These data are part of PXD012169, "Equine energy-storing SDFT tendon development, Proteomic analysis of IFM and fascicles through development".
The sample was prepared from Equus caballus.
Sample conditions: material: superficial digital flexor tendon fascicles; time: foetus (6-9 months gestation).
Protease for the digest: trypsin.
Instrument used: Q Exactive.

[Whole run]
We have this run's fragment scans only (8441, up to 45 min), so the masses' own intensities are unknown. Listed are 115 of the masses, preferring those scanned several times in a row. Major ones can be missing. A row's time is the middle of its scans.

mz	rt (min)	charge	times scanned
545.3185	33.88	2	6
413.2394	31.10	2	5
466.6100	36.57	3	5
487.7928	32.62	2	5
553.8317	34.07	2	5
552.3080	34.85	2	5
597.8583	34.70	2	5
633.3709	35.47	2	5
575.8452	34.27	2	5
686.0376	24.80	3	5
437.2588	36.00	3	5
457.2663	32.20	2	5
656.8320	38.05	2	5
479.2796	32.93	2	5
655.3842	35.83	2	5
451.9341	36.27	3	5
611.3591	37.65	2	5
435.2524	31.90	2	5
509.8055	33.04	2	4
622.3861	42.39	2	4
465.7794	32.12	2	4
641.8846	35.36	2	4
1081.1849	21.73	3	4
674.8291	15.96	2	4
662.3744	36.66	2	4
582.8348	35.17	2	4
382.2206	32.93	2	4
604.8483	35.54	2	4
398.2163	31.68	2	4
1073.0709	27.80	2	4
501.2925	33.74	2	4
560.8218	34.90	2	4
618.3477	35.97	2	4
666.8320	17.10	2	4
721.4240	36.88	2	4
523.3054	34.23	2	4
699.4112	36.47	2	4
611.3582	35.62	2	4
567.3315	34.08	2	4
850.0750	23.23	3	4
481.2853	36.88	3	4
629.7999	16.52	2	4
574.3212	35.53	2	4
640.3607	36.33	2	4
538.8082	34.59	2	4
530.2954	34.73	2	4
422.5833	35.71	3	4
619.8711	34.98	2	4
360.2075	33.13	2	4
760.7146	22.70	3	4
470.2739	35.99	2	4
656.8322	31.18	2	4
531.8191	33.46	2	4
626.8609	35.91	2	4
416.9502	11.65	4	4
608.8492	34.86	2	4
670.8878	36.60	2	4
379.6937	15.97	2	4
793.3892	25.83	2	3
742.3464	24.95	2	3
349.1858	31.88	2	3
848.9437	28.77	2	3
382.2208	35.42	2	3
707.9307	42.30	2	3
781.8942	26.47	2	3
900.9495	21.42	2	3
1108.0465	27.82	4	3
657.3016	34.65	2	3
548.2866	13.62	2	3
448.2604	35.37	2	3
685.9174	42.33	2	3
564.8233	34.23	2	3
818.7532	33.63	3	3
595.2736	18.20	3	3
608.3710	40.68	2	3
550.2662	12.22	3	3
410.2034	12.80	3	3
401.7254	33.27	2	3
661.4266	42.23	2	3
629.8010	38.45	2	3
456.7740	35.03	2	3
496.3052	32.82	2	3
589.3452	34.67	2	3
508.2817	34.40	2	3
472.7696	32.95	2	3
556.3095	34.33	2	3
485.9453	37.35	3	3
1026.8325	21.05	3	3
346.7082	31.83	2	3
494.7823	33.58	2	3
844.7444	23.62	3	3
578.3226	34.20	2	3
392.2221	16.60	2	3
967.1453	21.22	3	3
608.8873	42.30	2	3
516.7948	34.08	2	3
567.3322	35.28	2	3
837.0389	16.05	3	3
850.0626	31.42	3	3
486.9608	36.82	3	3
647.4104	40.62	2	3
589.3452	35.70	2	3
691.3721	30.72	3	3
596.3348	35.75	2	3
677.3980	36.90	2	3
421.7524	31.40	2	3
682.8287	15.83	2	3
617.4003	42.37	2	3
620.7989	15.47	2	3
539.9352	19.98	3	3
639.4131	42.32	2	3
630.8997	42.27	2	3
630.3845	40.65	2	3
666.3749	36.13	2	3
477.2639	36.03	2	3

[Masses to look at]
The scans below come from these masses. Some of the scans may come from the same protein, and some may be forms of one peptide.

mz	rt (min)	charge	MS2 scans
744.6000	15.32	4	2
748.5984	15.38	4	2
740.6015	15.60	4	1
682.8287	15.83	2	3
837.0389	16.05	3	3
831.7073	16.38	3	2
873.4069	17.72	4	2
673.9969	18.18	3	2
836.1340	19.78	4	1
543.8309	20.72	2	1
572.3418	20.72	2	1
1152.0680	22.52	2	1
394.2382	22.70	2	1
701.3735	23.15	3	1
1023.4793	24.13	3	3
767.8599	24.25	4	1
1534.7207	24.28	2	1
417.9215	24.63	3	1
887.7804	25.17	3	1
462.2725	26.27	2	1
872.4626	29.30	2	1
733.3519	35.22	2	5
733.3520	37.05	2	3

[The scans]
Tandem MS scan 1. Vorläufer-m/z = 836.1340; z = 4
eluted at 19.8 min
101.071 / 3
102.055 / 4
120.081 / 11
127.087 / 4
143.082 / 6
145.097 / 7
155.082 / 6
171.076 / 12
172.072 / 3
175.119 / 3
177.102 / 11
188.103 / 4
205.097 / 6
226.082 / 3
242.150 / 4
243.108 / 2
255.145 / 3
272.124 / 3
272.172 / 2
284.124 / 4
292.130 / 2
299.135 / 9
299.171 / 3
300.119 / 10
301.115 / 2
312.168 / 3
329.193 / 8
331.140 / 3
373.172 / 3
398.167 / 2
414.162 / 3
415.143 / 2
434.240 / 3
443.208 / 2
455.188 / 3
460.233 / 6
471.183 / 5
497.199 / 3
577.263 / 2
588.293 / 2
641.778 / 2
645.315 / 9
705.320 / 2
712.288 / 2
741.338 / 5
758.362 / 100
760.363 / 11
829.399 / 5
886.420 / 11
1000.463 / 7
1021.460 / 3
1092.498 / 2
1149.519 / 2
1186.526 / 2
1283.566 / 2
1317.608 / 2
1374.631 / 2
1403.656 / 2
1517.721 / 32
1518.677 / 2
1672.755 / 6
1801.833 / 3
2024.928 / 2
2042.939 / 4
Top candidate: unknown

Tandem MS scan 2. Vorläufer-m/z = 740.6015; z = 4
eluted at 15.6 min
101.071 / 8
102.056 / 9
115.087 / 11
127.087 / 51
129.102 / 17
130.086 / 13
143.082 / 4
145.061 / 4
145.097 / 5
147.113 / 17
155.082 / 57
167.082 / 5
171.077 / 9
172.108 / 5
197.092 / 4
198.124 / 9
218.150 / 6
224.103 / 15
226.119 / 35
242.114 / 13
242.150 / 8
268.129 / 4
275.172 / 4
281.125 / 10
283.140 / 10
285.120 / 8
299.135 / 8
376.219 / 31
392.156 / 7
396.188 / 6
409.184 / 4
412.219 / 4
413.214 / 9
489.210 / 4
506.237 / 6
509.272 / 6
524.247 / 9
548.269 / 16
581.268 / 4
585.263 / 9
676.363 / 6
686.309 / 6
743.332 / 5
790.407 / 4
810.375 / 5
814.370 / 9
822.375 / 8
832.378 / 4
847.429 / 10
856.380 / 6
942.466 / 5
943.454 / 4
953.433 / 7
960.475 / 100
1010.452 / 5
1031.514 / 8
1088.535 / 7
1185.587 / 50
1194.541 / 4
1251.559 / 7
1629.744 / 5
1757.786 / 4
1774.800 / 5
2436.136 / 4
Top candidate: GPSGPQGPSGPP[+15.9949]GP[+15.9949]KGNSGEPGAP[+15.9949]GNKGDTGAK, very low, 35%; else GPSGPQGPSGP[+15.9949]P[+15.9949]GPKGNSGEPGAP[+15.9949]GNKGDTGAK, very low, 35%
Localization is not certain.
Peaks accounted for under the best match:
101.071 immonium Q
102.056 immonium E
127.087 a2
129.102 y1-H2O
130.086 y1-NH3
143.082 P[+15.9949]G-CO internal
145.061 SG internal
147.113 y1
155.082 b2
171.077 P[+15.9949]G internal
198.124 PQ-CO internal
218.150 y2
224.103 b3-H2O
226.119 PQ internal
242.114 b3
242.150 P[+15.9949]K internal
268.129 GPP[+15.9949] internal
275.172 y3
281.125 b4-H2O
283.140 GPQ internal
285.120 P[+15.9949]GN internal
299.135 b4
376.219 y4
396.188 b5
412.219 P[+15.9949]GP[+15.9949]K internal
413.214 P[+15.9949]KGN internal
506.237 b6-H2O
509.272 PP[+15.9949]GP[+15.9949]K internal
524.247 b6
548.269 y6
581.268 b7
585.263 P[+15.9949]GNKGD internal
676.363 y7
790.407 y8
814.370 b19-H2O++
822.375 b10
847.429 y9
942.466 y10-H2O
943.454 y10-NH3
960.475 y10
1031.514 y11
1088.535 y12
1185.587 y13
1629.744 y18
1757.786 b20-NH3
1774.800 b20
2436.136 y27

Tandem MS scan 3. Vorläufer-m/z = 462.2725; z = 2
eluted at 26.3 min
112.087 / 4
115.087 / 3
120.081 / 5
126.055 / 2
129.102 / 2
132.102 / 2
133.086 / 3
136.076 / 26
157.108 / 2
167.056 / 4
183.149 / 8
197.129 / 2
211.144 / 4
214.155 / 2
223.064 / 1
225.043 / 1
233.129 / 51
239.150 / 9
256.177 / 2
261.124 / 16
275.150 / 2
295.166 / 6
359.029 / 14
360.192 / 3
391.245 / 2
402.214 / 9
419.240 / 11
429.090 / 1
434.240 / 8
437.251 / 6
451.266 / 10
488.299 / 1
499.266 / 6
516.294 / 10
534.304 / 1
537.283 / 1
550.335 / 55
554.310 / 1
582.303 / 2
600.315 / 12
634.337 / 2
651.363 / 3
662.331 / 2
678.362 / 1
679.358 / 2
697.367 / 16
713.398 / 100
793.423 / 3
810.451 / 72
Top candidate: IPYVRYL, very high, 99%
Peaks accounted for:
112.087 immonium R-NH3
132.102 y1
136.076 immonium Y
183.149 a2
211.144 b2
233.129 PY-CO internal
256.177 VR internal
261.124 PY internal
295.166 y2
360.192 PYV internal
419.240 YVR internal
434.240 y3-NH3
451.266 y3
516.294 PYVR internal
550.335 y4
582.303 YVRY internal
679.358 PYVRY internal
713.398 y5
793.423 y6-NH3
810.451 y6

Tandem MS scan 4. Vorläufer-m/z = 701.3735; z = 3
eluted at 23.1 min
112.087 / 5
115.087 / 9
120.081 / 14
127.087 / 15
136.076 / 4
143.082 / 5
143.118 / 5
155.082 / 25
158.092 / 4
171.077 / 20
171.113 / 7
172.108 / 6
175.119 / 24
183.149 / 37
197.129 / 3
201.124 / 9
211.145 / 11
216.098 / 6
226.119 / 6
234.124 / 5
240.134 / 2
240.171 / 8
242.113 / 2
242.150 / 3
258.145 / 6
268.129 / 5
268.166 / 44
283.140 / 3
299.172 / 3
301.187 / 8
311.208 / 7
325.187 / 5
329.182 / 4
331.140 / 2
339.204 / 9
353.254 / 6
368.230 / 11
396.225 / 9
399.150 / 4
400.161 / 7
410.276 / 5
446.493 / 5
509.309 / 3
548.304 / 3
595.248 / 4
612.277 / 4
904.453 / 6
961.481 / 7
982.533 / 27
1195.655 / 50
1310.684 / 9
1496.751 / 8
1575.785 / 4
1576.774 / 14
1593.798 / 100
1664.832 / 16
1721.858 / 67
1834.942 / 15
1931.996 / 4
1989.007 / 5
Top candidate: LGPLGAPGEDGRP[+15.9949]GPP[+15.9949]GSIGIR, moderate, 65%
Peaks accounted for:
112.087 immonium R-NH3
127.087 GP-CO internal
143.082 P[+15.9949]G-CO internal
143.118 a2
155.082 GP internal
158.092 y1-NH3
171.077 P[+15.9949]G internal
171.113 b2
175.119 y1
183.149 PL-CO internal
201.124 SI internal
211.145 PL internal
226.119 GAP internal
240.134 GSI-H2O internal
240.171 a3
242.150 LGA internal
258.145 GSI internal
268.129 P[+15.9949]GP internal
268.166 b3
283.140 GAPG internal
325.187 GPLG internal
339.204 PLGA internal
399.150 PGED internal
509.309 b6
612.277 PGEDGR internal
982.533 y10
1195.655 y12
1310.684 y13
1496.751 y15
1575.785 y16-H2O
1576.774 y16-NH3
1593.798 y16
1664.832 y17
1721.858 y18
1834.942 y19
1931.996 y20
1989.007 y21

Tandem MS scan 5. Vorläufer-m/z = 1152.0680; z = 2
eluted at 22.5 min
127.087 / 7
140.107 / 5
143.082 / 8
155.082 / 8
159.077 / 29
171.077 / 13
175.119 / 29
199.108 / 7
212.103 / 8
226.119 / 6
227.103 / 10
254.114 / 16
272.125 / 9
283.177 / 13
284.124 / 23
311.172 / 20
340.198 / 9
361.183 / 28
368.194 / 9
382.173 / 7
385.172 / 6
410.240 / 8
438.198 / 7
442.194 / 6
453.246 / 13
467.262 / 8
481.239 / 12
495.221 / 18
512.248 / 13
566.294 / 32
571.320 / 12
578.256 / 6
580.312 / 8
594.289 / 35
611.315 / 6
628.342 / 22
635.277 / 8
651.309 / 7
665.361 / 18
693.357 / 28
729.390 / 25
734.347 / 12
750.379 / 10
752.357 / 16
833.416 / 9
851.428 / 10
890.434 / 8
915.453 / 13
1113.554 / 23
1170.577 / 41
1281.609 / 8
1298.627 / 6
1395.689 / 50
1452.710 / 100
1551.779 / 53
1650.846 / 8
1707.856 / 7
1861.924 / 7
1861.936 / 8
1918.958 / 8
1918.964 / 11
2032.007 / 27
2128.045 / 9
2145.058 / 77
Top candidate: TGP[+15.9949]P[+15.9949]GPGGVVGPQGPTGETGPIGER, high, 90%
Peaks accounted for:
127.087 GP-CO internal
143.082 GP[+15.9949]-CO internal
155.082 GP internal
159.077 b2
171.077 GP[+15.9949] internal
175.119 y1
199.108 PT internal
212.103 GPG internal
226.119 PQ internal
227.103 P[+15.9949]P[+15.9949] internal
254.114 b3-H2O
272.125 b3
284.124 GP[+15.9949]P[+15.9949] internal
311.172 PGGV internal
361.183 y3
382.173 P[+15.9949]GPGG internal
385.172 b4
410.240 PGGVV internal
438.198 P[+15.9949]P[+15.9949]GPG internal
442.194 b5
467.262 PGGVVG internal
481.239 PQGPT internal
495.221 P[+15.9949]P[+15.9949]GPGG internal
571.320 y5
578.256 b7-H2O
611.315 y6-NH3
628.342 y6
635.277 b8-H2O
729.390 y7
734.347 b9-H2O
752.357 b9
833.416 b10-H2O
851.428 b10
890.434 b11-H2O
915.453 y9
1113.554 y11
1170.577 y12
1281.609 y13-NH3
1298.627 y13
1395.689 y14
1452.710 y15
1551.779 y16
1650.846 y17
1707.856 y18
1861.936 y20
1918.964 y21
2032.007 y22
2128.045 y23-NH3
2145.058 y23

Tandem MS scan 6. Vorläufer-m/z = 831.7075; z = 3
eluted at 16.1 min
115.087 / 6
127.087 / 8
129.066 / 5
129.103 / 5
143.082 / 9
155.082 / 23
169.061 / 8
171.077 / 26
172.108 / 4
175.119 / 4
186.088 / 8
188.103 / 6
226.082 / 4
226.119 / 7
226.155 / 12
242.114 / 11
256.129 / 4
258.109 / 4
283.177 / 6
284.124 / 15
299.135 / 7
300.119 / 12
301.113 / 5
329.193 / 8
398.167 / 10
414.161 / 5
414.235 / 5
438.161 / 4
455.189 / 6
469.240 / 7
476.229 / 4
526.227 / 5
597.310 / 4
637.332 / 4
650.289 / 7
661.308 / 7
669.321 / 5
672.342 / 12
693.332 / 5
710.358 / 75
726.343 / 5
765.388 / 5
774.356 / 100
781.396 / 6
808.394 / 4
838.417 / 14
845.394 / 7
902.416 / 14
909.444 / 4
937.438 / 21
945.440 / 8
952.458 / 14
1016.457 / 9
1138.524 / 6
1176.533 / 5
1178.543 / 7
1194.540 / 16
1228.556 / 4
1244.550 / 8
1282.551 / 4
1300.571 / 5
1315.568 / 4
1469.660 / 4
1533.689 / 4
Top candidate: GDAGPAGPKGEP[+15.9949]GSPGENGAP[+15.9949]GQM[+15.9949]GPR, moderate, 70%
Peaks accounted for:
175.119 y1
226.082 b3-H2O
226.119 AGP internal
242.114 GSP internal
258.109 P[+15.9949]GS internal
283.177 GPK internal
284.124 PGE internal
299.135 P[+15.9949]GQ internal
300.119 GEP[+15.9949] internal
301.113 b4
329.193 y3
398.167 b5
455.189 PGENG internal
476.229 y4
526.227 b7
597.310 y6-CH4SO
650.289 y13++
661.308 y6
710.358 y7-CH4SO
774.356 y7
781.396 y8-CH4SO
808.394 b10
838.417 y9-CH4SO
845.394 y8
902.416 y9
909.444 a11
937.438 b11
952.458 y10-CH4SO
1016.457 y10
1138.524 y12-CH4SO
1176.533 b14-H2O
1194.540 b14
1282.551 y13-NH3

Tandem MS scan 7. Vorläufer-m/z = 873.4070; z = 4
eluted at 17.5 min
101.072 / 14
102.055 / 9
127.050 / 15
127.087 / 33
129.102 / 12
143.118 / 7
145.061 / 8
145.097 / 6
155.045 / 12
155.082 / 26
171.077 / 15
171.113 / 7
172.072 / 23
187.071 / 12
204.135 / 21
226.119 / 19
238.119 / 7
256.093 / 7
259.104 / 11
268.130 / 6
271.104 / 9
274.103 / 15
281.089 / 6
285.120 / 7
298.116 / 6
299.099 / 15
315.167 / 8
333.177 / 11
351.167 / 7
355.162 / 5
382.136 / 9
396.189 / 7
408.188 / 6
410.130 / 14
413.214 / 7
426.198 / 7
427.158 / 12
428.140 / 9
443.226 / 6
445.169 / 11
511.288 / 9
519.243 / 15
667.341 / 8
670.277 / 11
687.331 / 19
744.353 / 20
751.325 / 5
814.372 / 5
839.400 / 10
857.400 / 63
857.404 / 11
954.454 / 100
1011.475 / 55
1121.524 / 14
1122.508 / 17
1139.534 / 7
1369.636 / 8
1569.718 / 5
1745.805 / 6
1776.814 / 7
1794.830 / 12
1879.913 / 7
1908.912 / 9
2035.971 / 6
Top candidate: unknown

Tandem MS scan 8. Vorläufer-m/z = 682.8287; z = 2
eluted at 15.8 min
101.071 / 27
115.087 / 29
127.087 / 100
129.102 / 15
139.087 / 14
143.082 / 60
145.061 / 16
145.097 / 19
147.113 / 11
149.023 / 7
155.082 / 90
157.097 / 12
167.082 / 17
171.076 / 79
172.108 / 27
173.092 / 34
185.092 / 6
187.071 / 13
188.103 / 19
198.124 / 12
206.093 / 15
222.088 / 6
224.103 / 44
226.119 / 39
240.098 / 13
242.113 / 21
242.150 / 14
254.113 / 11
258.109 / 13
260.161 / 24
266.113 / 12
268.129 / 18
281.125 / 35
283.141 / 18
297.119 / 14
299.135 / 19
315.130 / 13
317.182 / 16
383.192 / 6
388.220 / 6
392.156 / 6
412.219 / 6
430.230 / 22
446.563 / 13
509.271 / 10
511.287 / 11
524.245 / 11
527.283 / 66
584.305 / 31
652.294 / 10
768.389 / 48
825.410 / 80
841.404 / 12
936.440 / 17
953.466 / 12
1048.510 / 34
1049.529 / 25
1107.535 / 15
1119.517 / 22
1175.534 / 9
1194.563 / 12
Top candidate: GP[+15.9949]SGPQGPSGPP[+15.9949]GP[+15.9949]K, moderate, 70%
Peaks accounted for:
101.071 immonium Q
129.102 y1-H2O
143.082 a2
147.113 y1
171.076 b2
224.103 SGP-H2O internal
240.098 b3-H2O
242.113 SGP internal
242.150 y2-H2O
258.109 b3
260.161 y2
268.129 GPP[+15.9949] internal
283.141 GPQ internal
297.119 b4-H2O
299.135 GPSG internal
315.130 b4
317.182 y3
412.219 y4-H2O
430.230 y4
524.245 PQGPSG internal
527.283 y5
584.305 y6
768.389 y8
825.410 y9
936.440 y10-NH3
953.466 y10
1107.535 y12

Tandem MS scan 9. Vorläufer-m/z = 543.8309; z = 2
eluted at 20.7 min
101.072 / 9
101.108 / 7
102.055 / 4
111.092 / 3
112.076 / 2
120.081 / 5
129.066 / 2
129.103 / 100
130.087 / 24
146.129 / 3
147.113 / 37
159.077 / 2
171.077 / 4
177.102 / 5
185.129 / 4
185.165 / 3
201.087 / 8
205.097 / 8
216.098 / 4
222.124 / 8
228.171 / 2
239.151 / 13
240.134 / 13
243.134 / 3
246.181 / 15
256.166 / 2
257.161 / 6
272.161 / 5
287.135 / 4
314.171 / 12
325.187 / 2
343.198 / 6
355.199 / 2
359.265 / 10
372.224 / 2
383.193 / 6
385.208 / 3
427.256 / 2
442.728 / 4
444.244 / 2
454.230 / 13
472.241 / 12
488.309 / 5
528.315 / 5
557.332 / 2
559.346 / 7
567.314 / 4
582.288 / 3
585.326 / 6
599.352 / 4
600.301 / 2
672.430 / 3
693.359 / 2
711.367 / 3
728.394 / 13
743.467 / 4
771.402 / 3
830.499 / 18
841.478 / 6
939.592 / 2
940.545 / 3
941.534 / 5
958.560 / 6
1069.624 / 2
Top candidate: KQSALAELVK, very high, 99%
Peaks accounted for:
101.072 immonium Q
101.108 a1
102.055 immonium E
129.103 y1-H2O
130.087 y1-NH3
147.113 y1
159.077 SA internal
185.129 AL internal
201.087 AE internal
216.098 QS internal
228.171 y2-H2O
239.151 b2-H2O
240.134 b2-NH3
243.134 EL internal
246.181 y2
256.166 ALA internal
257.161 b2
272.161 SAL internal
287.135 QSA internal
314.171 LAE internal
343.198 SALA internal
359.265 y3
385.208 ALAE internal
427.256 LAEL internal
488.309 y4
528.315 b5
559.346 y5
599.352 b6
672.430 y6
711.367 b7-NH3
728.394 b7
743.467 y7
830.499 y8
841.478 b8
940.545 b9
941.534 y9-NH3
958.560 y9

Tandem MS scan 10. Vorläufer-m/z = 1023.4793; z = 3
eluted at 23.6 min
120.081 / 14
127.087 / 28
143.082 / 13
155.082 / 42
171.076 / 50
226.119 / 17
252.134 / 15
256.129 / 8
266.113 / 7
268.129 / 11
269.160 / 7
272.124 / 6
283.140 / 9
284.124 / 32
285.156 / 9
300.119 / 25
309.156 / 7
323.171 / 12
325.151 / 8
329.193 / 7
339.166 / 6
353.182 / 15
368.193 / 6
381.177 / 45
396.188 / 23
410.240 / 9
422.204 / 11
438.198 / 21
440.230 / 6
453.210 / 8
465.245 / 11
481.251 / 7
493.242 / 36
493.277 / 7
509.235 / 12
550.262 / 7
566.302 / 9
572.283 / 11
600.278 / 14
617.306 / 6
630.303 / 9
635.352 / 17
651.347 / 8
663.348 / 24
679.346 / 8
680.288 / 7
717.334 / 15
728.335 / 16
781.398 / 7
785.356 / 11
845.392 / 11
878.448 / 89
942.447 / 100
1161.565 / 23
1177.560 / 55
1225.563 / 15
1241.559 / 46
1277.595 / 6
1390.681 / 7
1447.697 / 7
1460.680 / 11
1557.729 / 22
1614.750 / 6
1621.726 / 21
Top candidate: GLP[+15.9949]GPPGAP[+15.9949]GPQGFQGPPGEP[+15.9949]GEPGASGPM[+15.9949]GPR, very low, 20%; else GLP[+15.9949]GPPGAP[+15.9949]GPQGFQGPPGEP[+15.9949]GEPGASGP[+15.9949]MGPR, very low, 10%
Localization is not certain.
Peaks accounted for under the best match:
120.081 immonium F
226.119 PGA internal
252.134 GPP internal
266.113 PGE-H2O internal
268.129 P[+15.9949]GP internal
283.140 GPQ internal
284.124 PGE internal
300.119 GEP[+15.9949] internal
309.156 GPPG internal
323.171 b4-H2O
329.193 y3
339.166 PGAP[+15.9949] internal
381.177 PPGE internal
396.188 P[+15.9949]GPQ internal
422.204 P[+15.9949]GPPG internal
453.210 P[+15.9949]GPQG internal
493.242 P[+15.9949]GPPGA internal
566.302 y6-CH4SO
600.278 P[+15.9949]GPQGF internal
630.303 y6
635.352 a8
663.348 b8
717.334 y7
781.398 y9-CH4SO
845.392 y9
878.448 y10-CH4SO
942.447 y10
1177.560 y13-CH4SO
1241.559 y13
1390.681 b15
1447.697 b16
1460.680 y16-CH4SO
1557.729 y17-CH4SO
1614.750 y18-CH4SO
1621.726 y17

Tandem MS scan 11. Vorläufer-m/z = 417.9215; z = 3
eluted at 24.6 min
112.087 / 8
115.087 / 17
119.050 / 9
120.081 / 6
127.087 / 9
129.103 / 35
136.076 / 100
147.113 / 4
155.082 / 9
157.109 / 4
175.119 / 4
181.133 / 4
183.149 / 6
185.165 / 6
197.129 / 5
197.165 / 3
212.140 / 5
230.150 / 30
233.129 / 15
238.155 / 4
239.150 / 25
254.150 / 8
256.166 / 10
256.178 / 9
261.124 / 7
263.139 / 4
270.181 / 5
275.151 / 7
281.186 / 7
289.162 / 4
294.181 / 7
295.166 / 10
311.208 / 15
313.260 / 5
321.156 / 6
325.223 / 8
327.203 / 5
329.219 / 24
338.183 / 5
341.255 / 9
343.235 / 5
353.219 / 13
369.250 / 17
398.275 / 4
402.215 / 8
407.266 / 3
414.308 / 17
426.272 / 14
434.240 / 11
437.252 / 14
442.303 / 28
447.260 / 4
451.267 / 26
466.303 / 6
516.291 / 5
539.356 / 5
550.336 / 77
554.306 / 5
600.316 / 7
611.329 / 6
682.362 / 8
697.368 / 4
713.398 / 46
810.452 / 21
Against scan 3, this peptide measures about 328.21 Da heavier. The peaks in common include that scan's y2, y3, y4, y5 and y6. Shifted by that mass: scan 3's b2 to 539.356 (b5 here).
Top candidate: TKVIPYVRYL, very high, 98%
Peaks accounted for:
112.087 immonium R-NH3
136.076 immonium Y
212.140 b2-H2O
230.150 b2
233.129 PY-CO internal
256.178 VR internal
261.124 PY internal
263.139 YV internal
270.181 b5++
295.166 y2
311.208 b3-H2O
329.219 b3
341.255 KVI internal
414.308 a4
434.240 y3-NH3
442.303 b4
451.267 y3
516.291 PYVR internal
539.356 b5
550.336 y4
713.398 y5
810.452 y6

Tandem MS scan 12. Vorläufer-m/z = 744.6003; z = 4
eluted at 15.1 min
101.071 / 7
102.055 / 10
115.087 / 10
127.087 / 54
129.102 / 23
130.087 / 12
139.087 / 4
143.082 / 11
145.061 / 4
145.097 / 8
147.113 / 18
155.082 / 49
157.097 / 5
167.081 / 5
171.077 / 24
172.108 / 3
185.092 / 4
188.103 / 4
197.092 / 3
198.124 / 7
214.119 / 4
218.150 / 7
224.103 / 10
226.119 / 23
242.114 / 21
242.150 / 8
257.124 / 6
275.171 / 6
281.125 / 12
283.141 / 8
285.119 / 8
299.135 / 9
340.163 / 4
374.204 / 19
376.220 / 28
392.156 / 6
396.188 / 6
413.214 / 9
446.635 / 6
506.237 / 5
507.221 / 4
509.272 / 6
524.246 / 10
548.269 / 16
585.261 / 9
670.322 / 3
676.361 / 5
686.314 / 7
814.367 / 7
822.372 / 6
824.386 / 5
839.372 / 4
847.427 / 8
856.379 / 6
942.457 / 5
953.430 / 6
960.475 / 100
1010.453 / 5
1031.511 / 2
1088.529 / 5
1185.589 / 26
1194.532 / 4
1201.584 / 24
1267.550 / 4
Top candidate: GPSGPQGPSGP[+15.9949]P[+15.9949]GPKGNSGEP[+15.9949]GAP[+15.9949]GNKGDTGAK, very low, 30%; else GPSGPQGPSGPP[+15.9949]GP[+15.9949]KGNSGEP[+15.9949]GAP[+15.9949]GNKGDTGAK, very low, 30%
Localization is not certain.
Peaks accounted for under the best match:
101.071 immonium Q
102.055 immonium E
127.087 a2
129.102 y1-H2O
130.087 y1-NH3
143.082 GP[+15.9949]-CO internal
145.061 SG internal
147.113 y1
155.082 b2
157.097 PS-CO internal
167.081 PS-H2O internal
171.077 GP[+15.9949] internal
185.092 PS internal
198.124 PQ-CO internal
214.119 a3
218.150 y2
224.103 b3-H2O
226.119 PQ internal
242.114 b3
275.171 y3
281.125 b4-H2O
283.141 GPQ internal
285.119 P[+15.9949]GN internal
299.135 b4
340.163 GPQG internal
376.220 y4
396.188 b5
413.214 P[+15.9949]GNK internal
506.237 b6-H2O
507.221 b6-NH3
509.272 P[+15.9949]P[+15.9949]GPK internal
524.246 b6
548.269 y6
585.261 P[+15.9949]GNKGD internal
676.361 y7
822.372 b10
847.427 y9
942.457 y10-H2O
960.475 y10
1031.511 y11
1088.529 y12
1201.584 y13

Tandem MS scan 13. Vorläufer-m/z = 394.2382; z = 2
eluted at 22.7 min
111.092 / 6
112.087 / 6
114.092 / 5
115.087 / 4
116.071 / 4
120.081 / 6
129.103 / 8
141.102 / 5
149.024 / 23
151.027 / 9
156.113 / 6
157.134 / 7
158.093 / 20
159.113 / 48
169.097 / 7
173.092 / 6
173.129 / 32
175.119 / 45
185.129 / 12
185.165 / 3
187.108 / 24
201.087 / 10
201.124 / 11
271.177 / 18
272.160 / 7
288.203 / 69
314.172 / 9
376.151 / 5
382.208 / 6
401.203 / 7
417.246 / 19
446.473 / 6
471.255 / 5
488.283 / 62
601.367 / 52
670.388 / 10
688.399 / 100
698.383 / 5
Top candidate: VSLAELR, very high, 99%
Peaks accounted for:
112.087 immonium R-NH3
157.134 LA-CO internal
158.093 y1-NH3
159.113 a2
169.097 b2-H2O
173.092 AE-CO internal
173.129 SL-CO internal
175.119 y1
185.129 LA internal
187.108 b2
201.087 AE internal
201.124 SL internal
271.177 y2-NH3
272.160 SLA internal
288.203 y2
314.172 LAE internal
401.203 SLAE internal
417.246 y3
471.255 y4-NH3
488.283 y4
601.367 y5
670.388 y6-H2O
688.399 y6

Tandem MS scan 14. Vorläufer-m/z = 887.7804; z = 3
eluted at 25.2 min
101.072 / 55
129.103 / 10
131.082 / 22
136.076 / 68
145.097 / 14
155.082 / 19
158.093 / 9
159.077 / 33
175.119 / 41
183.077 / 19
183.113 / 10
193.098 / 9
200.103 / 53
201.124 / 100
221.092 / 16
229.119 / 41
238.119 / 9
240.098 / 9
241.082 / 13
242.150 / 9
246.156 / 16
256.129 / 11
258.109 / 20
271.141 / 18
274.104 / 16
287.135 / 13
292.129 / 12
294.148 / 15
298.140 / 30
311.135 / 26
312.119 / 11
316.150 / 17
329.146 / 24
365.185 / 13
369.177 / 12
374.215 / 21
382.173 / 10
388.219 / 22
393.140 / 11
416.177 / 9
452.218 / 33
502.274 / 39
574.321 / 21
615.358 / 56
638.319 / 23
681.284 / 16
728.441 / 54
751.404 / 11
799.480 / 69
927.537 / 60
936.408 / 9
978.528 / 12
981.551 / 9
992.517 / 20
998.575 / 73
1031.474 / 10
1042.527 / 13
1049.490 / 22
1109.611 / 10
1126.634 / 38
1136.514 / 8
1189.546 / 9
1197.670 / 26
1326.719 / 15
Top candidate: YGGDGSKGP[+15.9949]TISAQEAQAQAILQQAR, low, 40%
Peaks accounted for:
101.072 immonium Q
131.082 SA-CO internal
136.076 immonium Y
158.093 y1-NH3
159.077 SA internal
175.119 y1
183.113 IS-H2O internal
193.098 a2
200.103 AQ internal
201.124 IS internal
221.092 b2
240.098 QE-H2O internal
242.150 LQ internal
246.156 y2
258.109 QE internal
271.141 AQA internal
287.135 SAQ internal
311.135 AQE-H2O internal
329.146 AQE internal
374.215 y3
393.140 b4
416.177 SAQE internal
502.274 y4
615.358 y5
728.441 y6
799.480 y7
927.537 y8
936.408 b10
981.551 y9-NH3
998.575 y9
1031.474 b11-H2O
1049.490 b11
1109.611 y10-NH3
1126.634 y10
1136.514 b12
1189.546 b13-H2O
1197.670 y11
1326.719 y12

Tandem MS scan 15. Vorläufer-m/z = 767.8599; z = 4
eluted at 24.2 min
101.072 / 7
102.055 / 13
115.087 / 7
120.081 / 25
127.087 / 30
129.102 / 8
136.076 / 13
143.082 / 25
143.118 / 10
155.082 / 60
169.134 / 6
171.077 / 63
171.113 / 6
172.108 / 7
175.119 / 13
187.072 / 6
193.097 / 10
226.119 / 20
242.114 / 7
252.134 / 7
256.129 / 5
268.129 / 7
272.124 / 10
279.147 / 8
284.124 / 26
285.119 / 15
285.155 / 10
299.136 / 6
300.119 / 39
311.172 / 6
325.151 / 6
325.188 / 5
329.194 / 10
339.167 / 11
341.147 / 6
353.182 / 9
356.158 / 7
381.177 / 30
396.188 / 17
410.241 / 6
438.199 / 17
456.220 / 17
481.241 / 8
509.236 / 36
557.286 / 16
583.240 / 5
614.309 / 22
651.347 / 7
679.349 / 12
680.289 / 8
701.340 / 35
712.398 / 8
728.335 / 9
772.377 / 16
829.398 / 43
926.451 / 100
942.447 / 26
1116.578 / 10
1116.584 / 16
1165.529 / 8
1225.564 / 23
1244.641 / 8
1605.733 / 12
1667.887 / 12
Top candidate: GLP[+15.9949]GPP[+15.9949]GAP[+15.9949]GPQGFQGPPGEP[+15.9949]GEPGASGPMGPR, very low, 10%; else GLPGP[+15.9949]P[+15.9949]GAP[+15.9949]GPQGFQGPPGEP[+15.9949]GEPGASGPMGPR, very low, 10%; else GLPGP[+15.9949]P[+15.9949]GAPGPQGFQGPP[+15.9949]GEP[+15.9949]GEPGASGPMGPR, very low, 5%
Localization is not certain.
Peaks accounted for under the best match:
101.072 immonium Q
102.055 immonium E
120.081 immonium F
143.118 a2
171.113 b2
175.119 y1
226.119 PGA internal
242.114 P[+15.9949]GA internal
252.134 GPP internal
268.129 P[+15.9949]GP internal
279.147 y5++
284.124 PGE internal
299.136 GAP[+15.9949]G internal
300.119 GEP[+15.9949] internal
325.151 GPP[+15.9949]G internal
329.194 y3
339.167 PP[+15.9949]GA internal
341.147 GEPG internal
381.177 P[+15.9949]GPP[+15.9949] internal
396.188 P[+15.9949]GPQ internal
438.199 P[+15.9949]GPP[+15.9949]G internal
509.236 P[+15.9949]GPP[+15.9949]GA internal
557.286 y5
583.240 PGEP[+15.9949]GE internal
614.309 y6
701.340 y7
772.377 y8
829.398 y9
926.451 y10
1225.564 y13
1605.733 y17

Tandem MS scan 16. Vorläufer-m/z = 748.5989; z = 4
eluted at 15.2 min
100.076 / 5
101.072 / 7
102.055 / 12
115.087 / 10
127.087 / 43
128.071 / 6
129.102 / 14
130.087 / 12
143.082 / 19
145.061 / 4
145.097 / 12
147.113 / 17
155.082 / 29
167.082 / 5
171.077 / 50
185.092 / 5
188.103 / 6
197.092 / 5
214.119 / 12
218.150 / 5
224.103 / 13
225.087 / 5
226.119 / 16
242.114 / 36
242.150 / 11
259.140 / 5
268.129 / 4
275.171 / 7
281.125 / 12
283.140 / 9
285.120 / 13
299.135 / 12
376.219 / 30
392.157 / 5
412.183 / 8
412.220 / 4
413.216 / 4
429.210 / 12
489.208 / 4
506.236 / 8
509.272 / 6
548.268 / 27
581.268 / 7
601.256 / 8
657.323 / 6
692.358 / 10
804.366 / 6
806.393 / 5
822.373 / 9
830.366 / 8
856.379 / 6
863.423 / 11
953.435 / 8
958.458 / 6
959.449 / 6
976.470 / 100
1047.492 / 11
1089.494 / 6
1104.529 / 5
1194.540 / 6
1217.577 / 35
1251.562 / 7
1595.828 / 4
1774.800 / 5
Top candidate: no reliable match

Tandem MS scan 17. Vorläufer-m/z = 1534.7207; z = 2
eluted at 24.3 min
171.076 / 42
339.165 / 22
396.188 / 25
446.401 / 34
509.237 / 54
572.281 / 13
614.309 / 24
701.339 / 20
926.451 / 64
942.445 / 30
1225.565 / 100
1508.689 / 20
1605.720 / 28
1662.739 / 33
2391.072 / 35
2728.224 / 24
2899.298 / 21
Top candidate: GLP[+15.9949]GPP[+15.9949]GAP[+15.9949]GPQGFQGPPGEP[+15.9949]GEPGASGPMGPR, very low, 30%
Peaks accounted for:
171.076 P[+15.9949]G internal
339.165 PP[+15.9949]GA internal
396.188 P[+15.9949]GPQ internal
509.237 P[+15.9949]GPP[+15.9949]GA internal
614.309 y6
701.339 y7
926.451 y10
1225.565 y13
1508.689 y16
1605.720 y17
1662.739 y18
2728.224 y29

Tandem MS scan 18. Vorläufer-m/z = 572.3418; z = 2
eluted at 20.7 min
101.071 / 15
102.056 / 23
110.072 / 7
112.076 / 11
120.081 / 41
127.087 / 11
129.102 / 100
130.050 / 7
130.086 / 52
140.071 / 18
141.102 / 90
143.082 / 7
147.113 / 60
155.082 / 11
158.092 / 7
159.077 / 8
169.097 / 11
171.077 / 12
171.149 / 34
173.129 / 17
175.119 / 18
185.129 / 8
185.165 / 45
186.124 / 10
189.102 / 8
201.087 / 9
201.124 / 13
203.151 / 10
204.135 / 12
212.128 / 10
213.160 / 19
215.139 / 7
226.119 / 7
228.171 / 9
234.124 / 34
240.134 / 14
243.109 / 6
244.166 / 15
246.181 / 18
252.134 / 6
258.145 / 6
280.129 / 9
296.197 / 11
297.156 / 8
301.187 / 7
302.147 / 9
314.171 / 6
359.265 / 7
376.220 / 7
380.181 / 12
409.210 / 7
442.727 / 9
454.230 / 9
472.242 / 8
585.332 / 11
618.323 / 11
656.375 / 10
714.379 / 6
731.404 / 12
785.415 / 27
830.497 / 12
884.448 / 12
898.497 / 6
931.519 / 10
Relative to scan 9, this peptide measures about 57.02 Da heavier. Shared peaks include scan 9's y1, y2, y3 and y8. Shifted by that mass: that scan's b5 to 585.332, b6 to 656.375, b7 to 785.415, b8 to 898.497.
Top candidate: [+57.0215]-KQSALAELVK, moderate, 65%; else K[+57.0215]QSALAELVK, very low, 20%
Localization is not certain.
Peaks accounted for under the best match:
101.071 immonium Q
102.056 immonium E
129.102 y1-H2O
130.086 y1-NH3
147.113 y1
186.124 b1
228.171 y2-H2O
246.181 y2
297.156 b2-NH3
314.171 LAE internal
359.265 y3
585.332 b5
656.375 b6
785.415 b7
830.497 y8
898.497 b8

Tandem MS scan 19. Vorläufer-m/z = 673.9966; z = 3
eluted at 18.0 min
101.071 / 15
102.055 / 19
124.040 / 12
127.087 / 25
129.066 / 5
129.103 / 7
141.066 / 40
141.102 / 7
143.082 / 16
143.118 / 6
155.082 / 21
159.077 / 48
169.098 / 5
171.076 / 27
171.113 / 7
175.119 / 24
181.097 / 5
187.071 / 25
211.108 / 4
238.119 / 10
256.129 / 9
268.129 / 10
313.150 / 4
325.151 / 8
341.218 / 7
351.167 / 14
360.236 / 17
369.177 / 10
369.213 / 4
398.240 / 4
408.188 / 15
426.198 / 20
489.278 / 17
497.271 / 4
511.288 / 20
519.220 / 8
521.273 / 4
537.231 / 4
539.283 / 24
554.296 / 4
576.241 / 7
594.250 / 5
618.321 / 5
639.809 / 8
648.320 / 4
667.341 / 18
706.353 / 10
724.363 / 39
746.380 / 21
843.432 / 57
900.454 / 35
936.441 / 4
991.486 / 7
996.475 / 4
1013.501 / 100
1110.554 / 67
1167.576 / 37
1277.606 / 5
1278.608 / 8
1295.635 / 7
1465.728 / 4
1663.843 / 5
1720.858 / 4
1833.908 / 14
Top candidate: GEP[+15.9949]GPTGIQGPP[+15.9949]GPAGEEGKR, high, 85%
Peaks accounted for:
101.071 immonium Q
102.055 immonium E
127.087 GP-CO internal
129.066 AG internal
141.102 PA-CO internal
143.082 P[+15.9949]G-CO internal
143.118 GI-CO internal
155.082 GP internal
159.077 a2
169.098 PA internal
171.076 P[+15.9949]G internal
171.113 GI internal
175.119 y1
187.071 b2
211.108 PP[+15.9949] internal
238.119 GPT-H2O internal
256.129 GPT internal
268.129 P[+15.9949]GP internal
313.150 GPTG internal
325.151 GPP[+15.9949]G internal
360.236 y3
369.177 P[+15.9949]GPT internal
369.213 PTGI internal
426.198 P[+15.9949]GPTG internal
489.278 y4
497.271 PTGIQ internal
537.231 b6-H2O
539.283 P[+15.9949]GPTGI internal
554.296 PTGIQG internal
594.250 b7-H2O
618.321 y5
639.809 y13-NH3++
648.320 y13++
724.363 y15-H2O++
746.380 y7
843.432 y8
900.454 y9
996.475 y10-NH3
1013.501 y10
1110.554 y11
1167.576 y12
1278.608 y13-NH3
1295.635 y13
1465.728 y15
1663.843 y17
1720.858 y18
1833.908 y19

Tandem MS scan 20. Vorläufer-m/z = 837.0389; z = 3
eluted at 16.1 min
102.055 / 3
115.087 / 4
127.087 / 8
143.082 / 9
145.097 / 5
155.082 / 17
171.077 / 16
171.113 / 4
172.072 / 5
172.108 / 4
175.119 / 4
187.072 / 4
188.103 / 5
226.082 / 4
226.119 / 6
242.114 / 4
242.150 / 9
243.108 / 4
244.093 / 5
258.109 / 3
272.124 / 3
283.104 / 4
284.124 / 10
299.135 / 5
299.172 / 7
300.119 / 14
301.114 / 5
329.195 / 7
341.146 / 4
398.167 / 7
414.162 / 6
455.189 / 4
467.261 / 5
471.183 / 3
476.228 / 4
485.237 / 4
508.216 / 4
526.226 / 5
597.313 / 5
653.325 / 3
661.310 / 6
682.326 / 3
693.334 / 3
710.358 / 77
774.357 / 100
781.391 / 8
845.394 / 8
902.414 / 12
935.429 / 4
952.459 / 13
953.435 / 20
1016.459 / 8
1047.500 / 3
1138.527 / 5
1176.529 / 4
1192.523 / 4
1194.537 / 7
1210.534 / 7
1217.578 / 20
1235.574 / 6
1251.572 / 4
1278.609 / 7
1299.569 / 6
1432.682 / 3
Top candidate: GDAGPAGP[+15.9949]KGEP[+15.9949]GSPGENGAP[+15.9949]GQM[+15.9949]GPR, low, 60%; else GDAGPAGP[+15.9949]KGEPGSP[+15.9949]GENGAP[+15.9949]GQM[+15.9949]GPR, very low, 5%
Localization is not certain.
Peaks accounted for under the best match:
102.055 immonium E
175.119 y1
226.082 b3-H2O
226.119 AGP internal
242.114 AGP[+15.9949] internal
243.108 NGA internal
244.093 b3
258.109 P[+15.9949]GS internal
283.104 b4-H2O
284.124 PGE internal
299.135 P[+15.9949]GQ internal
299.172 GP[+15.9949]K internal
300.119 GEP[+15.9949] internal
301.114 b4
329.195 y3
341.146 DAGP internal
398.167 b5
455.189 PGENG internal
467.261 PAGP[+15.9949]K internal
476.228 y4
508.216 b7-H2O
526.226 b7
597.313 y6-CH4SO
661.310 y6
710.358 y7-CH4SO
774.357 y7
781.391 y8-CH4SO
845.394 y8
902.414 y9
935.429 b11-H2O
952.459 y10-CH4SO
953.435 b11
1016.459 y10
1138.527 y12-CH4SO
1192.523 b14-H2O
1210.534 b14
1235.574 y13-CH4SO
1299.569 y13

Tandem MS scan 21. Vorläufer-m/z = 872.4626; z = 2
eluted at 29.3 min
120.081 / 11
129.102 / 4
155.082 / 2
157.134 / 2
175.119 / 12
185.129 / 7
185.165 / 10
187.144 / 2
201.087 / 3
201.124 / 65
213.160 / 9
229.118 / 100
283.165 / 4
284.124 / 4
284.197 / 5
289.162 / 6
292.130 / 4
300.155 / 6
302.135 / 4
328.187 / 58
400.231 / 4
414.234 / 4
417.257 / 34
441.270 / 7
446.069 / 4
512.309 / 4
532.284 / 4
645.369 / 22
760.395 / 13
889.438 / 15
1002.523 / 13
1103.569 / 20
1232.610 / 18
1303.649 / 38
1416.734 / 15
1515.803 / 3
Top candidate: DIVIAETLEDLDKNR, very high, 99%
Peaks accounted for:
157.134 IA-CO internal
175.119 y1
185.129 IA internal
185.165 IV-CO internal
201.087 AE internal
201.124 a2
213.160 IV internal
229.118 b2
284.124 AET-H2O internal
284.197 VIA internal
289.162 y2
302.135 AET internal
328.187 b3
400.231 y3-NH3
417.257 y3
441.270 b4
512.309 b5
532.284 y4
645.369 y5
760.395 y6
889.438 y7
1002.523 y8
1103.569 y9
1232.610 y10
1303.649 y11
1416.734 y12
1515.803 y13

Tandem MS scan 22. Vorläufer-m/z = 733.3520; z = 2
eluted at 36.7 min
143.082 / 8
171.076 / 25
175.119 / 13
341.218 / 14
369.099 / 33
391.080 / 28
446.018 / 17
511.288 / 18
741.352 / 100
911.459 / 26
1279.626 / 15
Top candidate: no peptide assigned

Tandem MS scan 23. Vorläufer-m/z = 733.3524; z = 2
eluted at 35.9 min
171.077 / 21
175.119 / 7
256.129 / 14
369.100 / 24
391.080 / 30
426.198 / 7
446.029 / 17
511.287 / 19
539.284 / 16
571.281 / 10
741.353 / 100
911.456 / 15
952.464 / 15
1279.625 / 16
Top candidate: GEP[+15.9949]GPTGLP[+15.9949]GPP[+15.9949]GER, very low, 35%
Peaks accounted for:
171.077 P[+15.9949]G internal
175.119 y1
256.129 GPT internal
426.198 P[+15.9949]GPTG internal
539.284 P[+15.9949]GPTGL internal
571.281 y5
741.353 y7
911.456 y9
1279.625 y13

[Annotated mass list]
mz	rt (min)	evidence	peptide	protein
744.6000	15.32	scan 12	GPSGPQGPSGP[+15.9949]P[+15.9949]GPKGNSGEP[+15.9949]GAP[+15.9949]GNKGDTGAK (only a guess)	COL1A1, if the peptide is right
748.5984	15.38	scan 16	unassigned	-
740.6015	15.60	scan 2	GPSGPQGPSGPP[+15.9949]GP[+15.9949]KGNSGEPGAP[+15.9949]GNKGDTGAK (only a guess)	COL1A1, if the peptide is right
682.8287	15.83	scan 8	GP[+15.9949]SGPQGPSGPP[+15.9949]GP[+15.9949]K (uncertain)	COL1A1, if the peptide is right
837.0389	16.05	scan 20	GDAGPAGP[+15.9949]KGEP[+15.9949]GSPGENGAP[+15.9949]GQM[+15.9949]GPR (uncertain)	COL1A1, if the peptide is right
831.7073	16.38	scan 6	GDAGPAGPKGEP[+15.9949]GSPGENGAP[+15.9949]GQM[+15.9949]GPR (uncertain)	COL1A1, if the peptide is right
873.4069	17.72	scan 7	unassigned	-
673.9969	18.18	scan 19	GEP[+15.9949]GPTGIQGPP[+15.9949]GPAGEEGKR	COL1A1
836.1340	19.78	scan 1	unassigned	-
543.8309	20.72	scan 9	KQSALAELVK	ALB
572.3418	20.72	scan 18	[+57.0215]-KQSALAELVK (uncertain)	ALB, if the peptide is right
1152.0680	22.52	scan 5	TGP[+15.9949]P[+15.9949]GPGGVVGPQGPTGETGPIGER	COL11A1
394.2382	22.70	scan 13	VSLAELR	RCN3
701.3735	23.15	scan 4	LGPLGAPGEDGRP[+15.9949]GPP[+15.9949]GSIGIR (uncertain)	COL5A2, if the peptide is right
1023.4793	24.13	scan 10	GLP[+15.9949]GPPGAP[+15.9949]GPQGFQGPPGEP[+15.9949]GEPGASGPM[+15.9949]GPR (only a guess)	COL1A1, if the peptide is right
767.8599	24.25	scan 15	GLP[+15.9949]GPP[+15.9949]GAP[+15.9949]GPQGFQGPPGEP[+15.9949]GEPGASGPMGPR (only a guess)	COL1A1, if the peptide is right
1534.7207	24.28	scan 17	GLP[+15.9949]GPP[+15.9949]GAP[+15.9949]GPQGFQGPPGEP[+15.9949]GEPGASGPMGPR (only a guess)	COL1A1, if the peptide is right
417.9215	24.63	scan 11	TKVIPYVRYL	CSN1S2 of Bos taurus, a contaminant
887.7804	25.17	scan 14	YGGDGSKGP[+15.9949]TISAQEAQAQAILQQAR (only a guess)	COL11A1, if the peptide is right
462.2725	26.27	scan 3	IPYVRYL	CSN1S2 of Bos taurus, a contaminant
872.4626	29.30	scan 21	DIVIAETLEDLDKNR	RCN3
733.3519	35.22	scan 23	GEP[+15.9949]GPTGLP[+15.9949]GPP[+15.9949]GER (only a guess)	COL1A1, if the peptide is right
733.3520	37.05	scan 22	unassigned	-

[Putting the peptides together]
- Scans 3 and 11: 2 peptides of Alpha-S2-casein (CSN1S2, P02663, Bos taurus), a common contaminant. These scans cover residues 213-222 of its 222 residues.
- Scans 13 and 21: 2 peptides of Reticulocalbin-3 (RCN3, F6Q6A8). These scans cover residues 97-103 and 202-216 of its 328 residues.